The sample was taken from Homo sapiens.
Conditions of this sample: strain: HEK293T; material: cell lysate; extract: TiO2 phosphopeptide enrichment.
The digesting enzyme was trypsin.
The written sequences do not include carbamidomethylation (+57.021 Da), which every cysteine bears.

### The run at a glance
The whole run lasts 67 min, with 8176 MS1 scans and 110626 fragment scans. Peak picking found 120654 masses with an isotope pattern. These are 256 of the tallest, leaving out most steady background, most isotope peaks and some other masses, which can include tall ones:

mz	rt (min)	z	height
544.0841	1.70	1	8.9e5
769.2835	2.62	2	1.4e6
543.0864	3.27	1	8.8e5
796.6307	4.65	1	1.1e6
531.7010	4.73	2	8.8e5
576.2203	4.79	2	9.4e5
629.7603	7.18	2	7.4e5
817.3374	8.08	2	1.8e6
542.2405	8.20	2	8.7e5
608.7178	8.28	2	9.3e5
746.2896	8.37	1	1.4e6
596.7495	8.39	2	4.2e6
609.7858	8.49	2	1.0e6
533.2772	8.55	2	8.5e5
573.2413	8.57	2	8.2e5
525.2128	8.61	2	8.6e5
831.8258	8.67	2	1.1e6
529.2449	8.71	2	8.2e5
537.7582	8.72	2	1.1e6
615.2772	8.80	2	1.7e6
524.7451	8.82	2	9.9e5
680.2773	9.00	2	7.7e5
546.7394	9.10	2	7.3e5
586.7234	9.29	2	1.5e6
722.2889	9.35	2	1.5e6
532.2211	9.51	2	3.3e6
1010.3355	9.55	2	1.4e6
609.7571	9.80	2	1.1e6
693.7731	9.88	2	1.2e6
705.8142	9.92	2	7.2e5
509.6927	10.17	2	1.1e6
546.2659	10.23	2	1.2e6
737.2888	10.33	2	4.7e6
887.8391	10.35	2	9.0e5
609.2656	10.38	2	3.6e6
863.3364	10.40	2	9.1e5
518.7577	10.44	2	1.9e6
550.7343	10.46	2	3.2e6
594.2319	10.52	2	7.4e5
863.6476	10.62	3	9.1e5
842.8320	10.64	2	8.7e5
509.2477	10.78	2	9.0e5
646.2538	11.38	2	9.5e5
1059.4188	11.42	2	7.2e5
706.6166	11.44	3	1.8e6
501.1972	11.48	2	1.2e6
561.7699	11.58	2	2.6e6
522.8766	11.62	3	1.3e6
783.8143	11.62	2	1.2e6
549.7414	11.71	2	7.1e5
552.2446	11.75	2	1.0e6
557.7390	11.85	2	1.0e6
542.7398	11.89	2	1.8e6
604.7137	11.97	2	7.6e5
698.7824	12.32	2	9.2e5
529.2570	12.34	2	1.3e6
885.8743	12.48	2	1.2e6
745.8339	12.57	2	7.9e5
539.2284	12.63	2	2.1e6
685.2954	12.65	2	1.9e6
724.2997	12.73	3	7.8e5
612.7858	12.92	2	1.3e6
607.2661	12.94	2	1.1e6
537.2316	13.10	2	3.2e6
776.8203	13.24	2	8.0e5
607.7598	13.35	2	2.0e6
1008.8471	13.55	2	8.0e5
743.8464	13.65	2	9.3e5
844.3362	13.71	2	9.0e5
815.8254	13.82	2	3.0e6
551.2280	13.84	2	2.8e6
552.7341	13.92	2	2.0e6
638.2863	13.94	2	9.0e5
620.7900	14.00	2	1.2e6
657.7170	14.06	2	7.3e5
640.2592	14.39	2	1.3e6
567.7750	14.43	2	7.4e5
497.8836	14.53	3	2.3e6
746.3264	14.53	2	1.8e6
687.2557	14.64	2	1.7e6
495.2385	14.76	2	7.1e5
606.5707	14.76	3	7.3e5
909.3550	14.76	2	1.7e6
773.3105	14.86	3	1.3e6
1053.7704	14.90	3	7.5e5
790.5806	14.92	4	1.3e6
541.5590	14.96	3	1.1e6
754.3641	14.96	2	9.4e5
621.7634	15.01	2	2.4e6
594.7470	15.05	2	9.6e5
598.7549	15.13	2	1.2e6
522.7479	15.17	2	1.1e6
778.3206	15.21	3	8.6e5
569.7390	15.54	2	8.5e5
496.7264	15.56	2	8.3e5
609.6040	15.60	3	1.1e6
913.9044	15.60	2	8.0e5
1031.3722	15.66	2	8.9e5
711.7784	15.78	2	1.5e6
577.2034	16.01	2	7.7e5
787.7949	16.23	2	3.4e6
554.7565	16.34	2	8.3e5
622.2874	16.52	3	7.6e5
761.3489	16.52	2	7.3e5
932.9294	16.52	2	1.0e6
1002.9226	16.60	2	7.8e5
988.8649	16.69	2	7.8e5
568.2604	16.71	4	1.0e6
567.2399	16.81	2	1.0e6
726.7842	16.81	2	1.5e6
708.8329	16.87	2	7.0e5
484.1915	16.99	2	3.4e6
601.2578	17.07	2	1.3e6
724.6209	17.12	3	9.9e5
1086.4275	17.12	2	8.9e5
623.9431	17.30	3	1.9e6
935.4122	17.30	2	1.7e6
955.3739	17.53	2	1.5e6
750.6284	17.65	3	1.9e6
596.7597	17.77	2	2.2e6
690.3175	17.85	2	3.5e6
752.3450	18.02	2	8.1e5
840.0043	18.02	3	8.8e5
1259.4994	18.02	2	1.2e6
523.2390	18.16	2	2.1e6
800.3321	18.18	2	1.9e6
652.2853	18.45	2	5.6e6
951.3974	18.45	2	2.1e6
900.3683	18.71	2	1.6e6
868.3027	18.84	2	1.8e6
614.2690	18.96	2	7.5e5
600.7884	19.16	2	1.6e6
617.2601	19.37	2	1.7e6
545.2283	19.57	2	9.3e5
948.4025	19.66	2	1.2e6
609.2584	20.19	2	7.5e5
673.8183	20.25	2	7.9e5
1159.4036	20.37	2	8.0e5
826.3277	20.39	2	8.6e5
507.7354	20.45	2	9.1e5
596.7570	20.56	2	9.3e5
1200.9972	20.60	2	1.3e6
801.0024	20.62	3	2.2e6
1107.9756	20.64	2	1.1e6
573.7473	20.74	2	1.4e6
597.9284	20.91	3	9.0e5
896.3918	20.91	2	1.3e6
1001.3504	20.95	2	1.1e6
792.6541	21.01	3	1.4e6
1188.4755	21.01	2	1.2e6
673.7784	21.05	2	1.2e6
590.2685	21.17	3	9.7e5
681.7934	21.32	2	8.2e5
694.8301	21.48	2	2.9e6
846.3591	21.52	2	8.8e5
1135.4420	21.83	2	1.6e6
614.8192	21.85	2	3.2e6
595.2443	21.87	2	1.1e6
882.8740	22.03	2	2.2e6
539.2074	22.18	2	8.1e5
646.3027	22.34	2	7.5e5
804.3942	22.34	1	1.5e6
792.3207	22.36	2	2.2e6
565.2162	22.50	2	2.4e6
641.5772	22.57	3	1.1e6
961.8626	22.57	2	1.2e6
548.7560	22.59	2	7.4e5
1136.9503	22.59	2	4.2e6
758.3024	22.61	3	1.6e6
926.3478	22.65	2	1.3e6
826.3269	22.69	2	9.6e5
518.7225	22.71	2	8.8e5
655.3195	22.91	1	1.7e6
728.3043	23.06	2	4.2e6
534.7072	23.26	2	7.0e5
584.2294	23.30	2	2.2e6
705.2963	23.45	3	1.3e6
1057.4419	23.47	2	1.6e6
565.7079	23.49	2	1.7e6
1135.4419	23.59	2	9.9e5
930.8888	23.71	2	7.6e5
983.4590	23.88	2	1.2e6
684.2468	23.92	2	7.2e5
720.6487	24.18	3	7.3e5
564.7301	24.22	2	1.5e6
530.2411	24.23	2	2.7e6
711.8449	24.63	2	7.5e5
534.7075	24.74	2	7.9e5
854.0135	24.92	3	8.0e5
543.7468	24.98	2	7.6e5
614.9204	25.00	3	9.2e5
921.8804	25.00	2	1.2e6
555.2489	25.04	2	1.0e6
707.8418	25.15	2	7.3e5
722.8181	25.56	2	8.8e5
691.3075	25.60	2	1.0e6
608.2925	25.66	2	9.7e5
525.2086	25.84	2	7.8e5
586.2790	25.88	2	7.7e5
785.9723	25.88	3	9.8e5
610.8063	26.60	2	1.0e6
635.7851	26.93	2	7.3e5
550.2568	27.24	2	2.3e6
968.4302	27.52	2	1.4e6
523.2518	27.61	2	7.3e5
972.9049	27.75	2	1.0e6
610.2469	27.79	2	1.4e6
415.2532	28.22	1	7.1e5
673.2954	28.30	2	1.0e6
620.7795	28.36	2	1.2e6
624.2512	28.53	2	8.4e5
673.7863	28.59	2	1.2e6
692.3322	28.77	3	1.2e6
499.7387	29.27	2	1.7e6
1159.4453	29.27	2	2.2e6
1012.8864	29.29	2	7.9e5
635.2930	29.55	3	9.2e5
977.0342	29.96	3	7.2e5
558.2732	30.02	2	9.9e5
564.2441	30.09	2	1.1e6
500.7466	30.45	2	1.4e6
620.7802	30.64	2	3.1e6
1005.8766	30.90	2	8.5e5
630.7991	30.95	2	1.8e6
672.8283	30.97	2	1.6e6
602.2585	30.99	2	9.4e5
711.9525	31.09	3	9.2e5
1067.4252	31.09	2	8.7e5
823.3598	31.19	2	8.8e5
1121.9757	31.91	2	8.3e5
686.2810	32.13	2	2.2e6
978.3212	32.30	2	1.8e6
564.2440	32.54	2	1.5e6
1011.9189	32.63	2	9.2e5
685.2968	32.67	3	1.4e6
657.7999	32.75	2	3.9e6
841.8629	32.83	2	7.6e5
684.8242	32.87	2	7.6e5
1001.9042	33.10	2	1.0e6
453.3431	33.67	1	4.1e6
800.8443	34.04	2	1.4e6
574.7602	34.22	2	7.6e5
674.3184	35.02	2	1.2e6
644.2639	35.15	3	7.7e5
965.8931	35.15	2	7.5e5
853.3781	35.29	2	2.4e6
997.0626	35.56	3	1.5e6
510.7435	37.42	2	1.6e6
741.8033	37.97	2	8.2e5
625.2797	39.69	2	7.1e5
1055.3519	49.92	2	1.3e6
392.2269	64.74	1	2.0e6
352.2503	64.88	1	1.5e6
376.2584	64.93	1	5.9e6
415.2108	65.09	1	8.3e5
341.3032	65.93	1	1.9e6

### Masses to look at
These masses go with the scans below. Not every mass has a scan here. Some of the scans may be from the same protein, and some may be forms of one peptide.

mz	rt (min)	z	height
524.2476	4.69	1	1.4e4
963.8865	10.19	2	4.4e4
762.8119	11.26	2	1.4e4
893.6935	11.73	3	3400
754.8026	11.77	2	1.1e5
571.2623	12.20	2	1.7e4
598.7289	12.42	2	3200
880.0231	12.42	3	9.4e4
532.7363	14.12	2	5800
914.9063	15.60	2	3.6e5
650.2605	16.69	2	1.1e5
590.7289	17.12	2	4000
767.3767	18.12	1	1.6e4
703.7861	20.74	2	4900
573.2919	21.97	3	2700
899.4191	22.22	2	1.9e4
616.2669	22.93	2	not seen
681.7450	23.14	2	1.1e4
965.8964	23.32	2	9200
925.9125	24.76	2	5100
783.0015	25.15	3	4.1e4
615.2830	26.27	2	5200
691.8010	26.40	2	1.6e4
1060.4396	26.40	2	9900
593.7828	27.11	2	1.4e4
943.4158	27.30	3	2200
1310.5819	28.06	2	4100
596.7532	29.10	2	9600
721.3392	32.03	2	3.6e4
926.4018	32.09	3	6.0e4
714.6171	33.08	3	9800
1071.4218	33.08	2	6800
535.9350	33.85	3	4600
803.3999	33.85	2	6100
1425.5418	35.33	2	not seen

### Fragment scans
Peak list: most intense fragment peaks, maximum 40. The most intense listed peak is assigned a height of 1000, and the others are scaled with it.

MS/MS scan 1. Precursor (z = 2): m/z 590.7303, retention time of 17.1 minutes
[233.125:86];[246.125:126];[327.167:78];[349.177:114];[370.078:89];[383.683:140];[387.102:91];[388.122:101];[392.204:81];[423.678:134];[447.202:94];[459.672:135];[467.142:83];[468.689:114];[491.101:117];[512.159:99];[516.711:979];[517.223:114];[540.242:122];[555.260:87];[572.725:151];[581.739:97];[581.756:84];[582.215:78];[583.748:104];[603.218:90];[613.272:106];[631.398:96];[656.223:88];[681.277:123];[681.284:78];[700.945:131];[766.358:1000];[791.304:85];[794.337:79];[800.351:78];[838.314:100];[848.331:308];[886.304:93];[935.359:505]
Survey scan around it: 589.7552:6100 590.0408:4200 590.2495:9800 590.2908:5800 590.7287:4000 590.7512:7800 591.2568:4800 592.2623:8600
Candidates:
- Y(+79.97)GNPNYGGMK	90%
Interpreted peaks:
392.204: y4
555.260: y5
766.358: y7
383.683: y7 2+
512.159: b4
387.102: a3
582.215: parent-NH3 2+

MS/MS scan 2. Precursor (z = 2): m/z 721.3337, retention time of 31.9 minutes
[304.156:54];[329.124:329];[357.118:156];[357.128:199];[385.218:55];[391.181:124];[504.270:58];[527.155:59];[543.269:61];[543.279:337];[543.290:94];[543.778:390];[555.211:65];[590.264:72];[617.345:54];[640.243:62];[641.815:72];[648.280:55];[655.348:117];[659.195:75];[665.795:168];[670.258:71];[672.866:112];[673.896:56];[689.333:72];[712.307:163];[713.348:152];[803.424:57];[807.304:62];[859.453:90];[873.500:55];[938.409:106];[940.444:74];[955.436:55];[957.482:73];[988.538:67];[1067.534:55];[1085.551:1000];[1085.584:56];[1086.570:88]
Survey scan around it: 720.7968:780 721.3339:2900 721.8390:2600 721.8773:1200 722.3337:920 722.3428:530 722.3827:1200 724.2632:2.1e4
Candidates:
- LY(+79.97)PEGGQLLDEK	99%
Interpreted peaks:
391.181: y3
504.270: y4
617.345: y5
859.453: y8
1085.551: y10
543.279: y10 2+
357.118: b2
640.243: b5
938.409: b8
1067.534: y10-H2O
807.304: b7-H2O
329.124: a2
527.155: internal Y(+79.97)PEG
543.778: y10 2+ M+1

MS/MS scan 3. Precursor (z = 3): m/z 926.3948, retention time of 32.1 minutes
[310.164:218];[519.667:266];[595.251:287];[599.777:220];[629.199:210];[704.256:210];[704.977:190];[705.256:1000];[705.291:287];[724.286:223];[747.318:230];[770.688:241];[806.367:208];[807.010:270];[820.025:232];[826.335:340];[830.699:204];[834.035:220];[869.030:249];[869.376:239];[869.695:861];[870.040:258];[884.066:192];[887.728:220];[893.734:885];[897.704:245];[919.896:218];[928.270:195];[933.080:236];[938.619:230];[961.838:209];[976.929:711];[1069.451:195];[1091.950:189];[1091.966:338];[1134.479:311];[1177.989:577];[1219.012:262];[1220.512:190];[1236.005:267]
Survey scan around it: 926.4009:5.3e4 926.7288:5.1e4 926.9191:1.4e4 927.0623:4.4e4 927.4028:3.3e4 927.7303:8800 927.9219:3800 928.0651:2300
Candidates:
- TAHNSEADLEESFNEHELEPSS(+79.97)PK	75%
- TAHNSEADLEESFNEHELEPS(+79.97)SPK	15%
Interpreted peaks (top candidate):
595.251: y5
724.286: y6
747.318: y12 2+
919.896: y15 2+
1069.451: y18 2+
869.030: y22 3+
826.335: b8
1091.966: b19 2+
806.367: y14-H3PO4 2+
893.734: parent-H3PO4 3+

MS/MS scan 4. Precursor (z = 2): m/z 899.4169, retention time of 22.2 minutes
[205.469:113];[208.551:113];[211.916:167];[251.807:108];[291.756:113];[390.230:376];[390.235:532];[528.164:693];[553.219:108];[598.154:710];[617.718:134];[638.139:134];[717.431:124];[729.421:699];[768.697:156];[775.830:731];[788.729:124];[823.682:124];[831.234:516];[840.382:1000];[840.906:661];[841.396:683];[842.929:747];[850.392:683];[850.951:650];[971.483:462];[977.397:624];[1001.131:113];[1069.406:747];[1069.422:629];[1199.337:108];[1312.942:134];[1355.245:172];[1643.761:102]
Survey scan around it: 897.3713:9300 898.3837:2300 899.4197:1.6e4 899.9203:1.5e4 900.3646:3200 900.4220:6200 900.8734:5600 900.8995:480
Candidates:
- NT(+79.97)VSQSISGDPEIDKK	25%
- NTVS(+79.97)QSISGDPEIDKK	20%
- NTVSQS(+79.97)ISGDPEIDKK	5%
- NTVSQSIS(+79.97)GDPEIDKK	5%
Interpreted peaks (top candidate):
390.235: y3
729.421: y6
1069.422: b10
971.483: y9-NH3

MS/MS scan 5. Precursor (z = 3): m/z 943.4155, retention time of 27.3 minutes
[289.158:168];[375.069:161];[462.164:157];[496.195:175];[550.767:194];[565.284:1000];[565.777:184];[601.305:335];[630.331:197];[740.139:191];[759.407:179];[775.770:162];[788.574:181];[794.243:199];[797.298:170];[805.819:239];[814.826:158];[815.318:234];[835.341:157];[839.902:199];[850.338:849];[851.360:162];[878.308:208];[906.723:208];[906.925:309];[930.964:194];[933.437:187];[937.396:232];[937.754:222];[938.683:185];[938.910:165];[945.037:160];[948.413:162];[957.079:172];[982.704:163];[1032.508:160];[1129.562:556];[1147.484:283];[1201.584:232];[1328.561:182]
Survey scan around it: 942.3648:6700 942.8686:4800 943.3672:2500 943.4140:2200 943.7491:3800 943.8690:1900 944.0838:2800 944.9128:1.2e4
Candidates:
- KQS(+79.97)ATNLESEEDSEAPVDSTLNNNR	45%
- KQSAT(+79.97)NLESEEDSEAPVDSTLNNNR	20%
- KQSATNLES(+79.97)EEDSEAPVDSTLNNNR	15%
- KQSATNLESEEDS(+79.97)EAPVDSTLNNNR	10%
Interpreted peaks (top candidate):
289.158: y2
630.331: y5
933.437: y8
1032.508: y9
1129.562: y10
565.284: y10 2+
938.910: y17 2+
814.826: b14 2+
850.338: b15 2+
948.413: b17 2+
805.819: b14-H2O 2+
1147.484: b21-H2O 2+
937.396: parent-H2O 3+

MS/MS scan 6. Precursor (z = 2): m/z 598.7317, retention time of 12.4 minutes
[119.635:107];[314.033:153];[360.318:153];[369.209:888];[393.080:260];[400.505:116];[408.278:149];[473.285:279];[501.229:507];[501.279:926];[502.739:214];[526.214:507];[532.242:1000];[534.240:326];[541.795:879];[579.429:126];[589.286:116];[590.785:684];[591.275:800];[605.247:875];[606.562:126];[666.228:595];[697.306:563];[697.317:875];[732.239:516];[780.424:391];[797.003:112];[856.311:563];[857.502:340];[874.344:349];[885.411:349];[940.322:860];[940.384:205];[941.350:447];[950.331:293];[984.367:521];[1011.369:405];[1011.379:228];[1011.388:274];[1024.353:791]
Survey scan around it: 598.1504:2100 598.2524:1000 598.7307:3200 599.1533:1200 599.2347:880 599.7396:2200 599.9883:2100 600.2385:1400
Candidates:
- NAAY(+79.97)YSPHGH	90%
- NAAYY(+79.97)SPHGH	5%
Interpreted peaks (top candidate):
534.240: y5
697.306: y6
940.322: y7
1011.369: y8
984.367: b8
732.239: b6-H2O
1024.353: b9-NH3

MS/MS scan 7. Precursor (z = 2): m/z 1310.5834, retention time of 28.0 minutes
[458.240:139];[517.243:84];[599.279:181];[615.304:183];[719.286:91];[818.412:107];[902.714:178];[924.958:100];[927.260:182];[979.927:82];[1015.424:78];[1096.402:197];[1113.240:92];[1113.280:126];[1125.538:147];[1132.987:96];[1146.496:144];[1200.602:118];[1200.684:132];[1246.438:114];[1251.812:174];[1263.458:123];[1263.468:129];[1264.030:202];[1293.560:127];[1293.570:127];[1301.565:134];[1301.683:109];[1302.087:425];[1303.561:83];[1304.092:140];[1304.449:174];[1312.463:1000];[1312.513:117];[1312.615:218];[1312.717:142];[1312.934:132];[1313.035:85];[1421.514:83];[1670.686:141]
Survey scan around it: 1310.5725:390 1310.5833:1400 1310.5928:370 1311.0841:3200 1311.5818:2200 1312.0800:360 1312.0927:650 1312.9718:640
Candidates:
- QSATNLESEEDSEAPVDSTLNNNR	60%
Interpreted peaks:
517.243: y4
818.412: y7
1200.602: y11
615.304: b6
1312.615: y12-NH3
1670.686: b16-NH3
1301.565: parent-H2O 2+
1302.087: parent-NH3 2+

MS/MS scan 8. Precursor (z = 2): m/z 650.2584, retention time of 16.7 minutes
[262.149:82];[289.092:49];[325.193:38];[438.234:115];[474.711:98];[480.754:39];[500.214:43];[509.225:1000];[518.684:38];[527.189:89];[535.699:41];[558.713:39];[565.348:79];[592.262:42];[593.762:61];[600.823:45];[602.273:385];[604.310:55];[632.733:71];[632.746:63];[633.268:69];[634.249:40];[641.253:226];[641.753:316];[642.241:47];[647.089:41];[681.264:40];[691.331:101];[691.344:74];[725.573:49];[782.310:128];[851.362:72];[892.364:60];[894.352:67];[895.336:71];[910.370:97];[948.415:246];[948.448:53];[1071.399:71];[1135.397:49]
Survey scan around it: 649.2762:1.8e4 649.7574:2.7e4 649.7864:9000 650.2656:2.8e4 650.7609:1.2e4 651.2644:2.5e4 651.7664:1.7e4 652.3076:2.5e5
Candidates:
- QTCQTY(+79.97)SFGK	98%
Interpreted peaks:
438.234: y4
681.264: y5
782.310: y6
910.370: y7
535.699: y8 2+
892.364: y7-H2O
527.189: y8-NH3 2+
1135.397: b9-H2O
641.253: parent-H2O 2+
641.753: parent-H2O 2+ M+1

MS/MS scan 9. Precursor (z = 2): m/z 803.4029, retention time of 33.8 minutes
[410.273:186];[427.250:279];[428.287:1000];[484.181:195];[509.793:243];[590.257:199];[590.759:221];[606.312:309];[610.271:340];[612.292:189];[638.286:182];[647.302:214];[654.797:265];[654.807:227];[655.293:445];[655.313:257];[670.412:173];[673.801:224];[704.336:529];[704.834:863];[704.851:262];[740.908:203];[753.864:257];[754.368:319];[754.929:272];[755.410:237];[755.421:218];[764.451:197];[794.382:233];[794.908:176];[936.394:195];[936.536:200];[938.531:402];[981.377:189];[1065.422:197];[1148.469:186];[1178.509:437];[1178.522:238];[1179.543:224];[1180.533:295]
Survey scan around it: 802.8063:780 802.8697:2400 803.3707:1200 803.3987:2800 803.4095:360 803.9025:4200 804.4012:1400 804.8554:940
Candidates:
- VVVEY(+79.97)HEELPALK	99%
Interpreted peaks:
428.287: y4
670.412: y6
1179.543: y9
654.797: y10 2+
704.336: y11 2+
753.864: y12 2+
427.250: b4
936.394: b7
1065.422: b8
1178.509: b9
638.286: b10 2+
673.801: b11 2+
410.273: y4-H2O
704.834: y11 2+ M+1
754.368: y12 2+ M+1

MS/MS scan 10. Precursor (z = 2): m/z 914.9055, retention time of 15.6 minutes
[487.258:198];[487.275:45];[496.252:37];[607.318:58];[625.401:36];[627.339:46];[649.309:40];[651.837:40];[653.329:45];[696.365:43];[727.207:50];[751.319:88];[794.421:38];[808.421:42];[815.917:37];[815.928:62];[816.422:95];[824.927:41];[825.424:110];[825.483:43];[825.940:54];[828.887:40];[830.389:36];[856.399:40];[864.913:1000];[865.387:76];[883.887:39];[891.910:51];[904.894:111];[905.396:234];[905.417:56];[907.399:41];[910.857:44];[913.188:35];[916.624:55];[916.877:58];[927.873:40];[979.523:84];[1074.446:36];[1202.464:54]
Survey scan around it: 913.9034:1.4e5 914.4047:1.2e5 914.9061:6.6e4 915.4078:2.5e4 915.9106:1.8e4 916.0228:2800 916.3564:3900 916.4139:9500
Candidates:
- TLNQLGT(+79.97)PQDS(+79.97)PELR	60%
Interpreted peaks:
1202.464: y9
627.339: b6
905.417: b8

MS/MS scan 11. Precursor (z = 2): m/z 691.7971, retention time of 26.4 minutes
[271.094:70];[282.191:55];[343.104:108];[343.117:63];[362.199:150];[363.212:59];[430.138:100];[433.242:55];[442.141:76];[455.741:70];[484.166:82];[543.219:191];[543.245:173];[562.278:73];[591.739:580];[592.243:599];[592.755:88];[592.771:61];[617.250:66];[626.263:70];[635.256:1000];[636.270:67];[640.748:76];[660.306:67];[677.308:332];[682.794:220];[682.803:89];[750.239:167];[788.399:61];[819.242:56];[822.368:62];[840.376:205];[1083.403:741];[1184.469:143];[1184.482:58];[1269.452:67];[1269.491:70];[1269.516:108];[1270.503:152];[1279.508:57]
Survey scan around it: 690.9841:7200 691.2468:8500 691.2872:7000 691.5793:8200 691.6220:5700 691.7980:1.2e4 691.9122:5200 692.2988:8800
Candidates:
- VY(+79.97)SIGRS(+79.97)VEGR	40%
Interpreted peaks:
840.376: y7
343.104: b2
430.138: b3
543.219: b4
822.368: y7-H2O
682.794: parent-H2O 2+

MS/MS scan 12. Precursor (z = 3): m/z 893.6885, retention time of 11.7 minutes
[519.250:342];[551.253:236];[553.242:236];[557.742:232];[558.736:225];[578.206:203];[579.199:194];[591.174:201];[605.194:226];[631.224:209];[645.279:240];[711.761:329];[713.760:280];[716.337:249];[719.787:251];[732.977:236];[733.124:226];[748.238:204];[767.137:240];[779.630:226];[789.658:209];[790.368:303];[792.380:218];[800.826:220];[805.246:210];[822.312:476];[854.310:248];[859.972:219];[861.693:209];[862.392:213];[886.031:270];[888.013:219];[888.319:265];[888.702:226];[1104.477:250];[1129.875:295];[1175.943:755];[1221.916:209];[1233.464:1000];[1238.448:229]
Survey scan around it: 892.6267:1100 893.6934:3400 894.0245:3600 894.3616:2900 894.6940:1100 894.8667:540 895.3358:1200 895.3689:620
Candidates:
- TLNGGSDAQDGNQPQHNGES(+79.97)NEDSK	30%
- TLNGGSDAQDGNQPQHNGESNEDS(+79.97)K	25%
Interpreted peaks (top candidate):
1175.943: y22 2+
822.312: y23 3+
645.279: b7
888.013: parent-NH3 3+

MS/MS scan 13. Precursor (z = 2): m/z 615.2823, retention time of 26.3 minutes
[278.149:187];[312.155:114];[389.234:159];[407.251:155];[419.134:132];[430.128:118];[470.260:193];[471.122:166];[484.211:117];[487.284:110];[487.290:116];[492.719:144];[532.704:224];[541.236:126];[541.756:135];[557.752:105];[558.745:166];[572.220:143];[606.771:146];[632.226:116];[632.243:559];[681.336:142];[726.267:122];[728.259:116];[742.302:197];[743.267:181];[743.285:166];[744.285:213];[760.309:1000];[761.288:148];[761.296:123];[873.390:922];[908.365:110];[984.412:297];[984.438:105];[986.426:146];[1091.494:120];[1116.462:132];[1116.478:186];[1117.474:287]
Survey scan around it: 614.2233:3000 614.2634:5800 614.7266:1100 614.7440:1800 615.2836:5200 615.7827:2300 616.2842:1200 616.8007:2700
Candidates:
- LDQLQY(+79.97)DVR	99%
Interpreted peaks:
632.243: y4
760.309: y5
873.390: y6
1116.478: y8
558.745: y8 2+
470.260: b4
742.302: y5-H2O
743.267: y5-NH3
984.412: y7-NH3
492.719: y7-NH3 2+
606.771: parent-NH3 2+

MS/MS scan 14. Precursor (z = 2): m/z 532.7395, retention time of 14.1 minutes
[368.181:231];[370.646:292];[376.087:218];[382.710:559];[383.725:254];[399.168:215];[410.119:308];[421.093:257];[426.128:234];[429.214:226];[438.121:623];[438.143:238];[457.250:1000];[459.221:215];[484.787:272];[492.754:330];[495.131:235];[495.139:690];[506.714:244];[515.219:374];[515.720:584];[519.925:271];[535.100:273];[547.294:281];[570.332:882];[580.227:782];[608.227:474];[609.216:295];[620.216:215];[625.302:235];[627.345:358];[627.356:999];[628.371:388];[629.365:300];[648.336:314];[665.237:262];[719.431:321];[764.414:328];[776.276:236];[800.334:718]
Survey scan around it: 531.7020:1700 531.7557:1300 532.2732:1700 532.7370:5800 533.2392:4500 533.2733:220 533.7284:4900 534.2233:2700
Candidates:
- GY(+79.97)HGLGPQR	99%
Interpreted peaks:
457.250: y4
570.332: y5
627.356: y6
764.414: y7
382.710: y7 2+
438.121: b3
495.139: b4
608.227: b5
665.237: b6
410.119: a3
580.227: a5

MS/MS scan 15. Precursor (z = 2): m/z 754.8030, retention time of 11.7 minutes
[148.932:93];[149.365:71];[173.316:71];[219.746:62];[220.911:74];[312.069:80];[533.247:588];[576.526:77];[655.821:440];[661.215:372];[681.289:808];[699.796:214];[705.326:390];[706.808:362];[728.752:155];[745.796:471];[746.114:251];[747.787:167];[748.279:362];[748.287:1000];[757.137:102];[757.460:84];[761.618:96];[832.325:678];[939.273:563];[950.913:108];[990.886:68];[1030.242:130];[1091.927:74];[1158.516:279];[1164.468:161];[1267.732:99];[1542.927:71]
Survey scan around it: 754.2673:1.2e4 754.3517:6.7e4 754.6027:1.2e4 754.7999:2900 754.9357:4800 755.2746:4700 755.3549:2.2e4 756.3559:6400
Candidates: not identified

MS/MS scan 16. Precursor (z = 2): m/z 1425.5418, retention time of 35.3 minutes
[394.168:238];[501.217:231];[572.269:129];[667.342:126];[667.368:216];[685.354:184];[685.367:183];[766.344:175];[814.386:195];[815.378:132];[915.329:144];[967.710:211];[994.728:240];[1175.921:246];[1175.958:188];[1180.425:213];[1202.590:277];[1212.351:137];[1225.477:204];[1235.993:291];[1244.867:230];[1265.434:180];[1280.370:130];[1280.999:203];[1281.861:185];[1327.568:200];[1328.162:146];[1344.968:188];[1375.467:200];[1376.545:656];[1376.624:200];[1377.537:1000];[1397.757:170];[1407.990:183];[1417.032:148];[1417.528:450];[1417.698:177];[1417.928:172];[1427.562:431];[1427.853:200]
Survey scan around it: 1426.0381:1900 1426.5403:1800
Candidates:
- GQDTVAIEGFT(+79.97)DEEDTES(+79.97)GGEGQYR	25%
- GQDTVAIEGFTDEEDT(+79.97)ES(+79.97)GGEGQYR	20%
- GQDTVAIEGFTDEEDTES(+79.97)GGEGQY(+79.97)R	5%
- GQDTVAIEGFT(+79.97)DEEDT(+79.97)ESGGEGQYR	5%
Interpreted peaks (top candidate):
766.344: y7
572.269: b6
685.354: b7
814.386: b8
915.329: y8-H2O
1175.958: y21-H3PO4 2+
667.342: b7-H2O
1376.545: parent-H3PO4 2+
1417.032: parent-NH3 2+
1417.528: parent-NH3 2+ M+1

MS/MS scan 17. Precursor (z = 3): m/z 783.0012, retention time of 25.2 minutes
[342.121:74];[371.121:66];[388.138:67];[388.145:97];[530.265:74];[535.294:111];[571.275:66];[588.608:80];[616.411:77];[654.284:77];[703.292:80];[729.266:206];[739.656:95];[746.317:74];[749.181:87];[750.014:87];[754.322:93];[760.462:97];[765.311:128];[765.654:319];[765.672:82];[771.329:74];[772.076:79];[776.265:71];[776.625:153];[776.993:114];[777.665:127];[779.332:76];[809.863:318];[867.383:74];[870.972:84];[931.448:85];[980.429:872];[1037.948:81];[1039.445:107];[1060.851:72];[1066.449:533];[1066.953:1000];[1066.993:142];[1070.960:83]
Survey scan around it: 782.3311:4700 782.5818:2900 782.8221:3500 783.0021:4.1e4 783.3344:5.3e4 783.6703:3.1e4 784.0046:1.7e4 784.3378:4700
Candidates:
- SQGDPEDPHDEHY(+79.97)LLATQSK	90%
Interpreted peaks:
760.462: y7
809.863: y13 2+
867.383: y14 2+
980.429: y16 2+
1037.948: y17 2+
1066.449: y18 2+
388.145: b4
729.266: b7
371.121: b4-NH3
776.993: parent-H2O 3+
1066.953: y18 2+ M+1

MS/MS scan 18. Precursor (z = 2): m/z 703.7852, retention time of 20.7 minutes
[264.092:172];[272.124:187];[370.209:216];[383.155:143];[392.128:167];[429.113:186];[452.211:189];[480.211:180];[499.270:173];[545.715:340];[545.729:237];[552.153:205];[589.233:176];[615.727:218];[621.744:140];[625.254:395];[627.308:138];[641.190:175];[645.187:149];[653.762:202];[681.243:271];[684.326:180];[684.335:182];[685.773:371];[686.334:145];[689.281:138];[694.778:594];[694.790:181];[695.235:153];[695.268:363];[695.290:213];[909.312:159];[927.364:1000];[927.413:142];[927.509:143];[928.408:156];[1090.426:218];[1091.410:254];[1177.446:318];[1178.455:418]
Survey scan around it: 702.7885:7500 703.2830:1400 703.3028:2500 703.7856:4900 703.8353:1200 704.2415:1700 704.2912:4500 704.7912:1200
Candidates:
- TGASYY(+79.97)GEQTLH	99%
Interpreted peaks:
370.209: y3
627.308: y5
684.335: y6
927.364: y7
1090.426: y8
545.715: y8 2+
1177.446: y9
589.233: y9 2+
480.211: b5
909.312: b8
694.778: parent-H2O 2+
695.268: parent-NH3 2+
1178.455: y9 M+1

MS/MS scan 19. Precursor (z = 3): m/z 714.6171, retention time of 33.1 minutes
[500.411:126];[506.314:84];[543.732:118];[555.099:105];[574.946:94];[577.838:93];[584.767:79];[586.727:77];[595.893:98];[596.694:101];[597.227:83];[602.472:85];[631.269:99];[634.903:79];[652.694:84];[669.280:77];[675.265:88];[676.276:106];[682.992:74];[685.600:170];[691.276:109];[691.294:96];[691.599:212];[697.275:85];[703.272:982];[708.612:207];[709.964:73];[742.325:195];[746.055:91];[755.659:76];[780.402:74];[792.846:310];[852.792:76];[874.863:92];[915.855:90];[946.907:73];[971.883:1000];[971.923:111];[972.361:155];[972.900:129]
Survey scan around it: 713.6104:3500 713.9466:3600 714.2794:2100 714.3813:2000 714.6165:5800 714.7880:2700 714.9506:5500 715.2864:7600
Candidates:
- AQDY(+79.97)TWEDHGY(+79.97)SLIQR	85%
Interpreted peaks:
584.767: y9 2+
742.325: y11 2+
792.846: y12 2+
971.883: y14 2+
708.612: parent-H2O 3+

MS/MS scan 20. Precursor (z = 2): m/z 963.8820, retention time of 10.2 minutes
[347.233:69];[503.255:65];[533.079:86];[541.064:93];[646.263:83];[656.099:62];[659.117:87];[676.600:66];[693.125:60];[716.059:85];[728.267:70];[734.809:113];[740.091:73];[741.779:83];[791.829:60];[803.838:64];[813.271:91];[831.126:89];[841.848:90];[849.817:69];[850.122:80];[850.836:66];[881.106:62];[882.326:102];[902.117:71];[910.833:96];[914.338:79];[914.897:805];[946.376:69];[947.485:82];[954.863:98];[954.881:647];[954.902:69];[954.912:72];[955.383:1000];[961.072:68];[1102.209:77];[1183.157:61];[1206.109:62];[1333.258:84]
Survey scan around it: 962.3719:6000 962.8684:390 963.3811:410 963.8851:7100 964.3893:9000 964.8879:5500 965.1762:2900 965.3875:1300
Candidates:
- EDTDHEEKAS(+79.97)NEDVTK	50%
- EDT(+79.97)DHEEKASNEDVTK	5%
Interpreted peaks (top candidate):
347.233: y3
841.848: y14 2+
741.779: b13-H3PO4 2+
882.326: b15-NH3 2+
914.897: parent-H3PO4 2+
954.881: parent-H2O 2+
955.383: parent-NH3 2+

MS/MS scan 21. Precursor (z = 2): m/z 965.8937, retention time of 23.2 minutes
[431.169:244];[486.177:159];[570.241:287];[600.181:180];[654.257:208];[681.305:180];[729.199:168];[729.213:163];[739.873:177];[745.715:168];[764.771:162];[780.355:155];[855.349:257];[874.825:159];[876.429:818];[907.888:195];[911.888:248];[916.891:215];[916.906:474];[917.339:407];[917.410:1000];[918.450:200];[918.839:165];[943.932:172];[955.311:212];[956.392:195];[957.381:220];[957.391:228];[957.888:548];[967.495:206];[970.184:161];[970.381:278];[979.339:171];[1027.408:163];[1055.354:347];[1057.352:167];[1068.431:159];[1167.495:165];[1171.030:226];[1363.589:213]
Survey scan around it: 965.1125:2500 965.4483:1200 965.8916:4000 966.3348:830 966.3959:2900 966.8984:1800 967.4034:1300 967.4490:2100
Candidates:
- HCSTY(+79.97)QPTPPLS(+79.97)PASK	25%
- HCSTYQPT(+79.97)PPLS(+79.97)PASK	10%
- HCSTY(+79.97)QPTPPLSPAS(+79.97)K	10%
- HCSTYQPT(+79.97)PPLSPAS(+79.97)K	5%
Interpreted peaks (top candidate):
876.429: y8
486.177: b4
729.213: b5
1055.354: b8
916.906: parent-H3PO4 2+
957.381: parent-NH3 2+
917.410: parent-H3PO4 2+ M+1

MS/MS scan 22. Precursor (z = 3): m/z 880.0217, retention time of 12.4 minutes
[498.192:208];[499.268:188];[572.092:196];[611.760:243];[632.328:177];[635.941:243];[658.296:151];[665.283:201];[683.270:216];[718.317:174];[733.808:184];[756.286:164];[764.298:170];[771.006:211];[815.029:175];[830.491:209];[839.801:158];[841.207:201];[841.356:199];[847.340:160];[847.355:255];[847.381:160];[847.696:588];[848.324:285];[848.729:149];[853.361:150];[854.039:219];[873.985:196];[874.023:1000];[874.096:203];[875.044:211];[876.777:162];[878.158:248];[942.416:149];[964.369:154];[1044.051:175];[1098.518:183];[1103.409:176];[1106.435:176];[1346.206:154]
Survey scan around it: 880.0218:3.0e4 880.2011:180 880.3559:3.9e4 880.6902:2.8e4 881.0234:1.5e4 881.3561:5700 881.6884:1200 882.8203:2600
Candidates:
- ETS(+79.97)VSKEDTDHEEKAS(+79.97)NEDVTK	15%
- ETSVS(+79.97)KEDTDHEEKAS(+79.97)NEDVTK	15%
- ETS(+79.97)VSKEDTDHEEKASNEDVT(+79.97)K	10%
- ETSVS(+79.97)KEDTDHEEKASNEDVT(+79.97)K	5%
Interpreted peaks (top candidate):
665.283: y11 2+
733.808: y12 2+
847.355: parent-H3PO4 3+
874.023: parent-H2O 3+
847.696: parent-H3PO4 3+ M+1

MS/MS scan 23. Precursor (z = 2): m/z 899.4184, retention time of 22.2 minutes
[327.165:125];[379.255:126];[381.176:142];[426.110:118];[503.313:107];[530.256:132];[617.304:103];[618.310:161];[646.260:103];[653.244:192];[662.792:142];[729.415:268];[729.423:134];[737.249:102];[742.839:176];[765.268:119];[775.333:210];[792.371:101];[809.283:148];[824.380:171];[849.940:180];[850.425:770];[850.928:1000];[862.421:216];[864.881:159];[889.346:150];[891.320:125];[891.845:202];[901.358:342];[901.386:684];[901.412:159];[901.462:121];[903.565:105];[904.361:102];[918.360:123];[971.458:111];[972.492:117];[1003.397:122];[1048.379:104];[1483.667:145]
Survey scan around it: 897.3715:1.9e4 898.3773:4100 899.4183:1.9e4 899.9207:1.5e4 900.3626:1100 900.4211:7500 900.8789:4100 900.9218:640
Candidates:
- NTVSQSIS(+79.97)GDPEIDKK	60%
- NTVSQS(+79.97)ISGDPEIDKK	30%
Interpreted peaks (top candidate):
503.313: y4
729.415: y6
901.462: y8
1483.667: y13
530.256: b5
850.425: parent-H3PO4 2+
850.928: parent-H3PO4 2+ M+1

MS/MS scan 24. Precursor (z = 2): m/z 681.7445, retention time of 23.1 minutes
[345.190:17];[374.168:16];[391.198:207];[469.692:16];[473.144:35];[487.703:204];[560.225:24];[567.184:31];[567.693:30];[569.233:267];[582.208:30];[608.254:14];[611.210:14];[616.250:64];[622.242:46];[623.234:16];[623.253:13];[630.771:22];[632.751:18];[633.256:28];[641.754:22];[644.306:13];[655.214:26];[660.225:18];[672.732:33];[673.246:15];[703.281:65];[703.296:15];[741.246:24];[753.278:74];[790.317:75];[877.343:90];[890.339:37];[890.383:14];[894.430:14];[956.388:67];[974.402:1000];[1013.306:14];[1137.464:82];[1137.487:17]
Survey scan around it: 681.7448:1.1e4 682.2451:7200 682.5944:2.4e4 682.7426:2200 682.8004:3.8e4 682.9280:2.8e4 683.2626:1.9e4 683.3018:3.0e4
Candidates:
- TQY(+79.97)HMGY(+79.97)FR	90%
Interpreted peaks:
622.242: y4
753.278: y5
890.339: y6
567.184: y7 2+
473.144: b3
741.246: b5
632.751: parent-H3PO4 2+
672.732: parent-H2O 2+
633.256: parent-H3PO4 2+ M+1

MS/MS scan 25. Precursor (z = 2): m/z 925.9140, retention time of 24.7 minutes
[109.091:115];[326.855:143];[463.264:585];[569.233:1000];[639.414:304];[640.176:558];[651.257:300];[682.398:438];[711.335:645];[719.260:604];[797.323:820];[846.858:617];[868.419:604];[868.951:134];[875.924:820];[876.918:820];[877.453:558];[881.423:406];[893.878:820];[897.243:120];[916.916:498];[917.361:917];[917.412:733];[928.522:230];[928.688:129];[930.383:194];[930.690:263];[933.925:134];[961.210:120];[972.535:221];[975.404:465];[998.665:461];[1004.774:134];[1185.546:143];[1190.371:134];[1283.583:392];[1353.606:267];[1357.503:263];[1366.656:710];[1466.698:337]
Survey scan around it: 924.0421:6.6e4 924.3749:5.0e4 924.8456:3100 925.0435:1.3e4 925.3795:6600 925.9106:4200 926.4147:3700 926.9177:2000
Candidates:
- HCSTYQPTPPLSPAS(+79.97)K	50%
- HCSTYQPTPPLS(+79.97)PASK	10%
Interpreted peaks (top candidate):
569.233: y5
975.404: b8
1466.698: b13
1185.546: y11-NH3
876.918: parent-H3PO4 2+
916.916: parent-H2O 2+
917.412: parent-NH3 2+

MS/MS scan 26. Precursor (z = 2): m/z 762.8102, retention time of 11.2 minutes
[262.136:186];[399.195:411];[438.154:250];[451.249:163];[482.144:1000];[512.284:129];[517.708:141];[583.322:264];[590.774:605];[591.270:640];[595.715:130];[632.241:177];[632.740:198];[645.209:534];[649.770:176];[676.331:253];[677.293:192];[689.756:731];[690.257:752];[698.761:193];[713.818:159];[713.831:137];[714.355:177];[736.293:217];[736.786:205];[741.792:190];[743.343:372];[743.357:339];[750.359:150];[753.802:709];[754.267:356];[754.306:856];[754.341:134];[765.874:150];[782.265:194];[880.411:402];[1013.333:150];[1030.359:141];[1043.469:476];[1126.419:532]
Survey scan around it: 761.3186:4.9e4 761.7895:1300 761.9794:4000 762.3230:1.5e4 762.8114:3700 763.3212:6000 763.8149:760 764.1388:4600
Candidates:
- TY(+79.97)HYHCALHDK	99%
Interpreted peaks:
262.136: y2
399.195: y3
512.284: y4
583.322: y5
743.357: y6
880.411: y7
1043.469: y8
590.774: y9 2+
482.144: b3
645.209: b4
782.265: b5
1013.333: b7
1126.419: b8
632.241: b9 2+
689.756: b10 2+
754.267: a5
713.818: parent-H3PO4 2+
753.802: parent-H2O 2+
754.306: parent-NH3 2+
632.740: b9 2+ M+1
690.257: b10 2+ M+1

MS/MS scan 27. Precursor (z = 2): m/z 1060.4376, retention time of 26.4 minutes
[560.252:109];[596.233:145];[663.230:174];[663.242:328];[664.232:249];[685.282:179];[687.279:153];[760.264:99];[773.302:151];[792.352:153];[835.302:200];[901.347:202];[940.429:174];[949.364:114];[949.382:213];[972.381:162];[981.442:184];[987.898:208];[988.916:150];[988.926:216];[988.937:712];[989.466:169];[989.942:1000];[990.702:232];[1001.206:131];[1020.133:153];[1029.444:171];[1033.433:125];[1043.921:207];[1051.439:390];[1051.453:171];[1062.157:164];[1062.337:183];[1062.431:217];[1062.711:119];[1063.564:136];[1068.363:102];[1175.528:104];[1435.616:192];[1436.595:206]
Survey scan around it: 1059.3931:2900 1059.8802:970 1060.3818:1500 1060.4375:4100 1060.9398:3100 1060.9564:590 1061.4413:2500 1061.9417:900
Candidates:
- THTDTESEASILGDSGEY(+79.97)K	80%
- THTDTESEASILGDS(+79.97)GEYK	5%
Interpreted peaks (top candidate):
663.242: y5
835.302: y7
1435.616: y13
685.282: b6
901.347: b8
972.381: b9
760.264: y6-H2O
792.352: b16-H2O 2+
1051.439: parent-H2O 2+

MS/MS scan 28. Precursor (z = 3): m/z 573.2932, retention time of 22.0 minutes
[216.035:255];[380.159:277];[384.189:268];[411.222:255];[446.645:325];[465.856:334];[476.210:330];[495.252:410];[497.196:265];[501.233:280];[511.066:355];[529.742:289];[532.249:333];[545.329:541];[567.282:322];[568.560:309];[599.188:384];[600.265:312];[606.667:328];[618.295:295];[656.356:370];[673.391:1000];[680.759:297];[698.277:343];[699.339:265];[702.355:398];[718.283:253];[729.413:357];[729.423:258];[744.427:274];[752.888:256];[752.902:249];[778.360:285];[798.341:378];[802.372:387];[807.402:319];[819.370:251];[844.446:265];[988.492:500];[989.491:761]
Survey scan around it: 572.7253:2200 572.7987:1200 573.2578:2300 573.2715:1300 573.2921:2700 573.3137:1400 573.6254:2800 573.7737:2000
Candidates:
- NTVSQSISGDPEIDKK	90%
Interpreted peaks:
729.413: y6
844.446: y7
988.492: y9
702.355: y13 2+
384.189: b4-H2O
600.265: b6-NH3
567.282: parent-H2O 3+

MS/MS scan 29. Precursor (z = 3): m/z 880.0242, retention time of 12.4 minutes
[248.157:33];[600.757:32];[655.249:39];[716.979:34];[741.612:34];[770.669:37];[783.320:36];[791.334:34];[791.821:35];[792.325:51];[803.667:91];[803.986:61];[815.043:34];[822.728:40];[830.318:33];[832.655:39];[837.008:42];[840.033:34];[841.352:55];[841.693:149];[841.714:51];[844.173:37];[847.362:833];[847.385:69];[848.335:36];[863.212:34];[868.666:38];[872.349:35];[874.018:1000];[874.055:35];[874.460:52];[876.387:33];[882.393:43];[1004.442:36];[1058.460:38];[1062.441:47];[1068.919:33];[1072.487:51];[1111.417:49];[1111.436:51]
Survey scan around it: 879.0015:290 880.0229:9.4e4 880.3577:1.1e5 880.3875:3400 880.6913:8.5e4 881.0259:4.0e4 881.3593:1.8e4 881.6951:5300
Candidates:
- ETSVSKEDT(+79.97)DHEEKAS(+79.97)NEDVTK	50%
- ETSVS(+79.97)KEDTDHEEKAS(+79.97)NEDVTK	25%
- ETSVSKEDT(+79.97)DHEEKASNEDVT(+79.97)K	10%
Interpreted peaks (top candidate):
248.157: y2
872.349: y7
600.757: y10 2+
791.334: y13 2+
1111.436: y18 2+
876.387: b8
655.249: b11 2+
848.335: b14 2+
1062.441: y18-H3PO4 2+
847.362: parent-H3PO4 3+
874.018: parent-H2O 3+

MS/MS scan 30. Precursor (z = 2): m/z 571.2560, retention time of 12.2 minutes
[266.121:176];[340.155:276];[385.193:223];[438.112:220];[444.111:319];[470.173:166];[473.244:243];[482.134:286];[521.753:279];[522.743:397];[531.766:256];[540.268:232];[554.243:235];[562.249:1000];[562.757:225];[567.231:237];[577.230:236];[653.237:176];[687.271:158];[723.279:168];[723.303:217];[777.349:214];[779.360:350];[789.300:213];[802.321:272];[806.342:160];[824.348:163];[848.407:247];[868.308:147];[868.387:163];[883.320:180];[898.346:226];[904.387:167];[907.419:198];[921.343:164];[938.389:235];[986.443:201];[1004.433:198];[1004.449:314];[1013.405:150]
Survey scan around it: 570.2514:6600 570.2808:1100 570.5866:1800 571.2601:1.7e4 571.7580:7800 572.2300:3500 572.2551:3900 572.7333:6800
Candidates:
- HTY(+79.97)LQTNGK	90%
Interpreted peaks:
1004.449: y8
482.134: b3
723.279: b5
824.348: b6
938.389: b7
986.443: y8-H2O
921.343: b7-NH3
562.249: parent-H2O 2+

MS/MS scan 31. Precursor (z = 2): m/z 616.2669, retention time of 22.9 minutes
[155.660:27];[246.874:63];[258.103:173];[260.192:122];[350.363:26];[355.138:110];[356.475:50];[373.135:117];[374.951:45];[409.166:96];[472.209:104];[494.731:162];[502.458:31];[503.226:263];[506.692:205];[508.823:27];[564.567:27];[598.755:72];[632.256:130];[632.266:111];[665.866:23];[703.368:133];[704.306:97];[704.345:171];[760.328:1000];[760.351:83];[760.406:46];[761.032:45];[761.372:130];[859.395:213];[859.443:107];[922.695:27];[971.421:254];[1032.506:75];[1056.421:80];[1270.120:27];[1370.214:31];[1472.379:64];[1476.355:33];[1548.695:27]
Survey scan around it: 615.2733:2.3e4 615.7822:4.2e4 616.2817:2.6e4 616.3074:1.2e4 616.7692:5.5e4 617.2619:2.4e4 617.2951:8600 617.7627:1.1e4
Candidates:
- EDQVGAEY(+79.97)LK	99%
Interpreted peaks:
503.226: y3
632.266: y4
760.328: y6
859.395: y7
373.135: b3

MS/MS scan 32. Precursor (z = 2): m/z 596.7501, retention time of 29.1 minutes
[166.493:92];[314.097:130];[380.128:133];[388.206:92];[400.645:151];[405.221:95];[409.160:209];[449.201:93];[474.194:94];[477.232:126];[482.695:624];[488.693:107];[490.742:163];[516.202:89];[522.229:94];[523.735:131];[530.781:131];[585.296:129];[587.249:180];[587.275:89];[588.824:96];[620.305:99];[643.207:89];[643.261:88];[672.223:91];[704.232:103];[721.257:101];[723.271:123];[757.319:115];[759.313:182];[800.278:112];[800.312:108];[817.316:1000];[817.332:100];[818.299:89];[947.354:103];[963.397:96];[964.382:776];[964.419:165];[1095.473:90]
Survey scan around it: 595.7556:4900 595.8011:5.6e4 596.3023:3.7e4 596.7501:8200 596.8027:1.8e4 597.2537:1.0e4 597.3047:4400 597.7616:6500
Candidates:
- DIFPY(+79.97)SENK	90%
Interpreted peaks:
477.232: y4
817.316: y6
409.160: y6 2+
964.382: y7
482.695: y7 2+
400.645: y6-NH3 2+
947.354: y7-NH3

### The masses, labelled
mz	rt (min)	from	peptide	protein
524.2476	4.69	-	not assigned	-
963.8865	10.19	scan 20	EDTDHEEKAS(+79.97)NEDVTK (uncertain)	PSIP1, if the peptide is right
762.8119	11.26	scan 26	TY(+79.97)HYHCALHDK	PHF6
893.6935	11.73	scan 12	TLNGGSDAQDGNQPQHNGES(+79.97)NEDSK (only a guess)	PSIP1, if the peptide is right
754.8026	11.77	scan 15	not assigned	-
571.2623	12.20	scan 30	HTY(+79.97)LQTNGK	SENP6
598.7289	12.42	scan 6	NAAY(+79.97)YSPHGH (site uncertain)	EIF2A
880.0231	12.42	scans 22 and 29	ETSVSKEDT(+79.97)DHEEKAS(+79.97)NEDVTK (site uncertain)	PSIP1
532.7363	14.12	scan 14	GY(+79.97)HGLGPQR	EAPP
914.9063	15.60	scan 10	TLNQLGT(+79.97)PQDS(+79.97)PELR (uncertain)	STX7, if the peptide is right
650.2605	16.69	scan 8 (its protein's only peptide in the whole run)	QTCQTY(+79.97)SFGK	MLXIP (rests on one peptide)
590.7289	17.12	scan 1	Y(+79.97)GNPNYGGMK	NCBP3
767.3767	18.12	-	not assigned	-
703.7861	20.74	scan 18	TGASYY(+79.97)GEQTLH	EIF2A
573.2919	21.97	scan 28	NTVSQSISGDPEIDKK	EIF2A
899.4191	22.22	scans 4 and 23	NTVSQSIS(+79.97)GDPEIDKK (site uncertain)	EIF2A
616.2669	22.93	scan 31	EDQVGAEY(+79.97)LK	UNK
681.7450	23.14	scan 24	TQY(+79.97)HMGY(+79.97)FR	HPF1
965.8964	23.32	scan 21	HCSTY(+79.97)QPTPPLS(+79.97)PASK (only a guess)	SENP6, if the peptide is right
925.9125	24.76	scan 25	HCSTYQPTPPLSPAS(+79.97)K (uncertain)	SENP6, if the peptide is right
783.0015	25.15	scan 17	SQGDPEDPHDEHY(+79.97)LLATQSK	ACTR8
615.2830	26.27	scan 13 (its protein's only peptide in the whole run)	LDQLQY(+79.97)DVR	MINK1 (rests on one peptide)
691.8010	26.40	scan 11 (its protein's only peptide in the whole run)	VY(+79.97)SIGRS(+79.97)VEGR (only a guess)	CPN1, if the peptide is right (rests on one peptide)
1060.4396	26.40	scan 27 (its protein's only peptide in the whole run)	THTDTESEASILGDSGEY(+79.97)K (site uncertain)	PTRH2 (rests on one peptide)
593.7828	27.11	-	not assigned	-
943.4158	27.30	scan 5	KQS(+79.97)ATNLESEEDSEAPVDSTLNNNR (site uncertain)	QSER1
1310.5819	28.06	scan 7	QSATNLESEEDSEAPVDSTLNNNR (uncertain)	QSER1, if the peptide is right
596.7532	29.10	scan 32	DIFPY(+79.97)SENK	PSIP1
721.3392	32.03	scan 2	LY(+79.97)PEGGQLLDEK	SESN2
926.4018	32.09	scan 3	TAHNSEADLEESFNEHELEPSS(+79.97)PK (site uncertain)	PHF6
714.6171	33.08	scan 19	AQDY(+79.97)TWEDHGY(+79.97)SLIQR	SESN2
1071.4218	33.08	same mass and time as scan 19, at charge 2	AQDY(+79.97)TWEDHGY(+79.97)SLIQR	SESN2
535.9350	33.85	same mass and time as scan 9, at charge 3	VVVEY(+79.97)HEELPALK	NCBP3
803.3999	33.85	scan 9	VVVEY(+79.97)HEELPALK	NCBP3
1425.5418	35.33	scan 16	GQDTVAIEGFT(+79.97)DEEDTES(+79.97)GGEGQYR (only a guess)	QSER1, if the peptide is right

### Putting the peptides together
- Scans 1 and 9: 2 peptides of Nuclear cap-binding protein subunit 3 (NCBP3, Q53F19). These scans cover residues 283-292 and 369-381 of its 620 residues.
- Scans 2 and 19: 2 peptides of Sestrin-2 (SESN2, P58004). These scans cover residues 339-366 of its 480 residues.
- Scans 3 and 26: 2 peptides of PHD finger protein 6 (PHF6, Q8IWS0). These scans cover residues 102-112 and 134-157 of its 365 residues.
- Scans 6, 18, 23 and 28: 3 peptides of Eukaryotic translation initiation factor 2A (EIF2A, Q9BY44). These scans cover residues 246-257, 318-327 and 521-536 of its 585 residues. Scan 4 may belong here too.
- Scans 29 and 32: 2 peptides of PC4 and SFRS1-interacting protein (PSIP1, O75475). These scans cover residues 57-65 and 114-135 of its 530 residues. Scans 12, 20 and 22 may belong here too.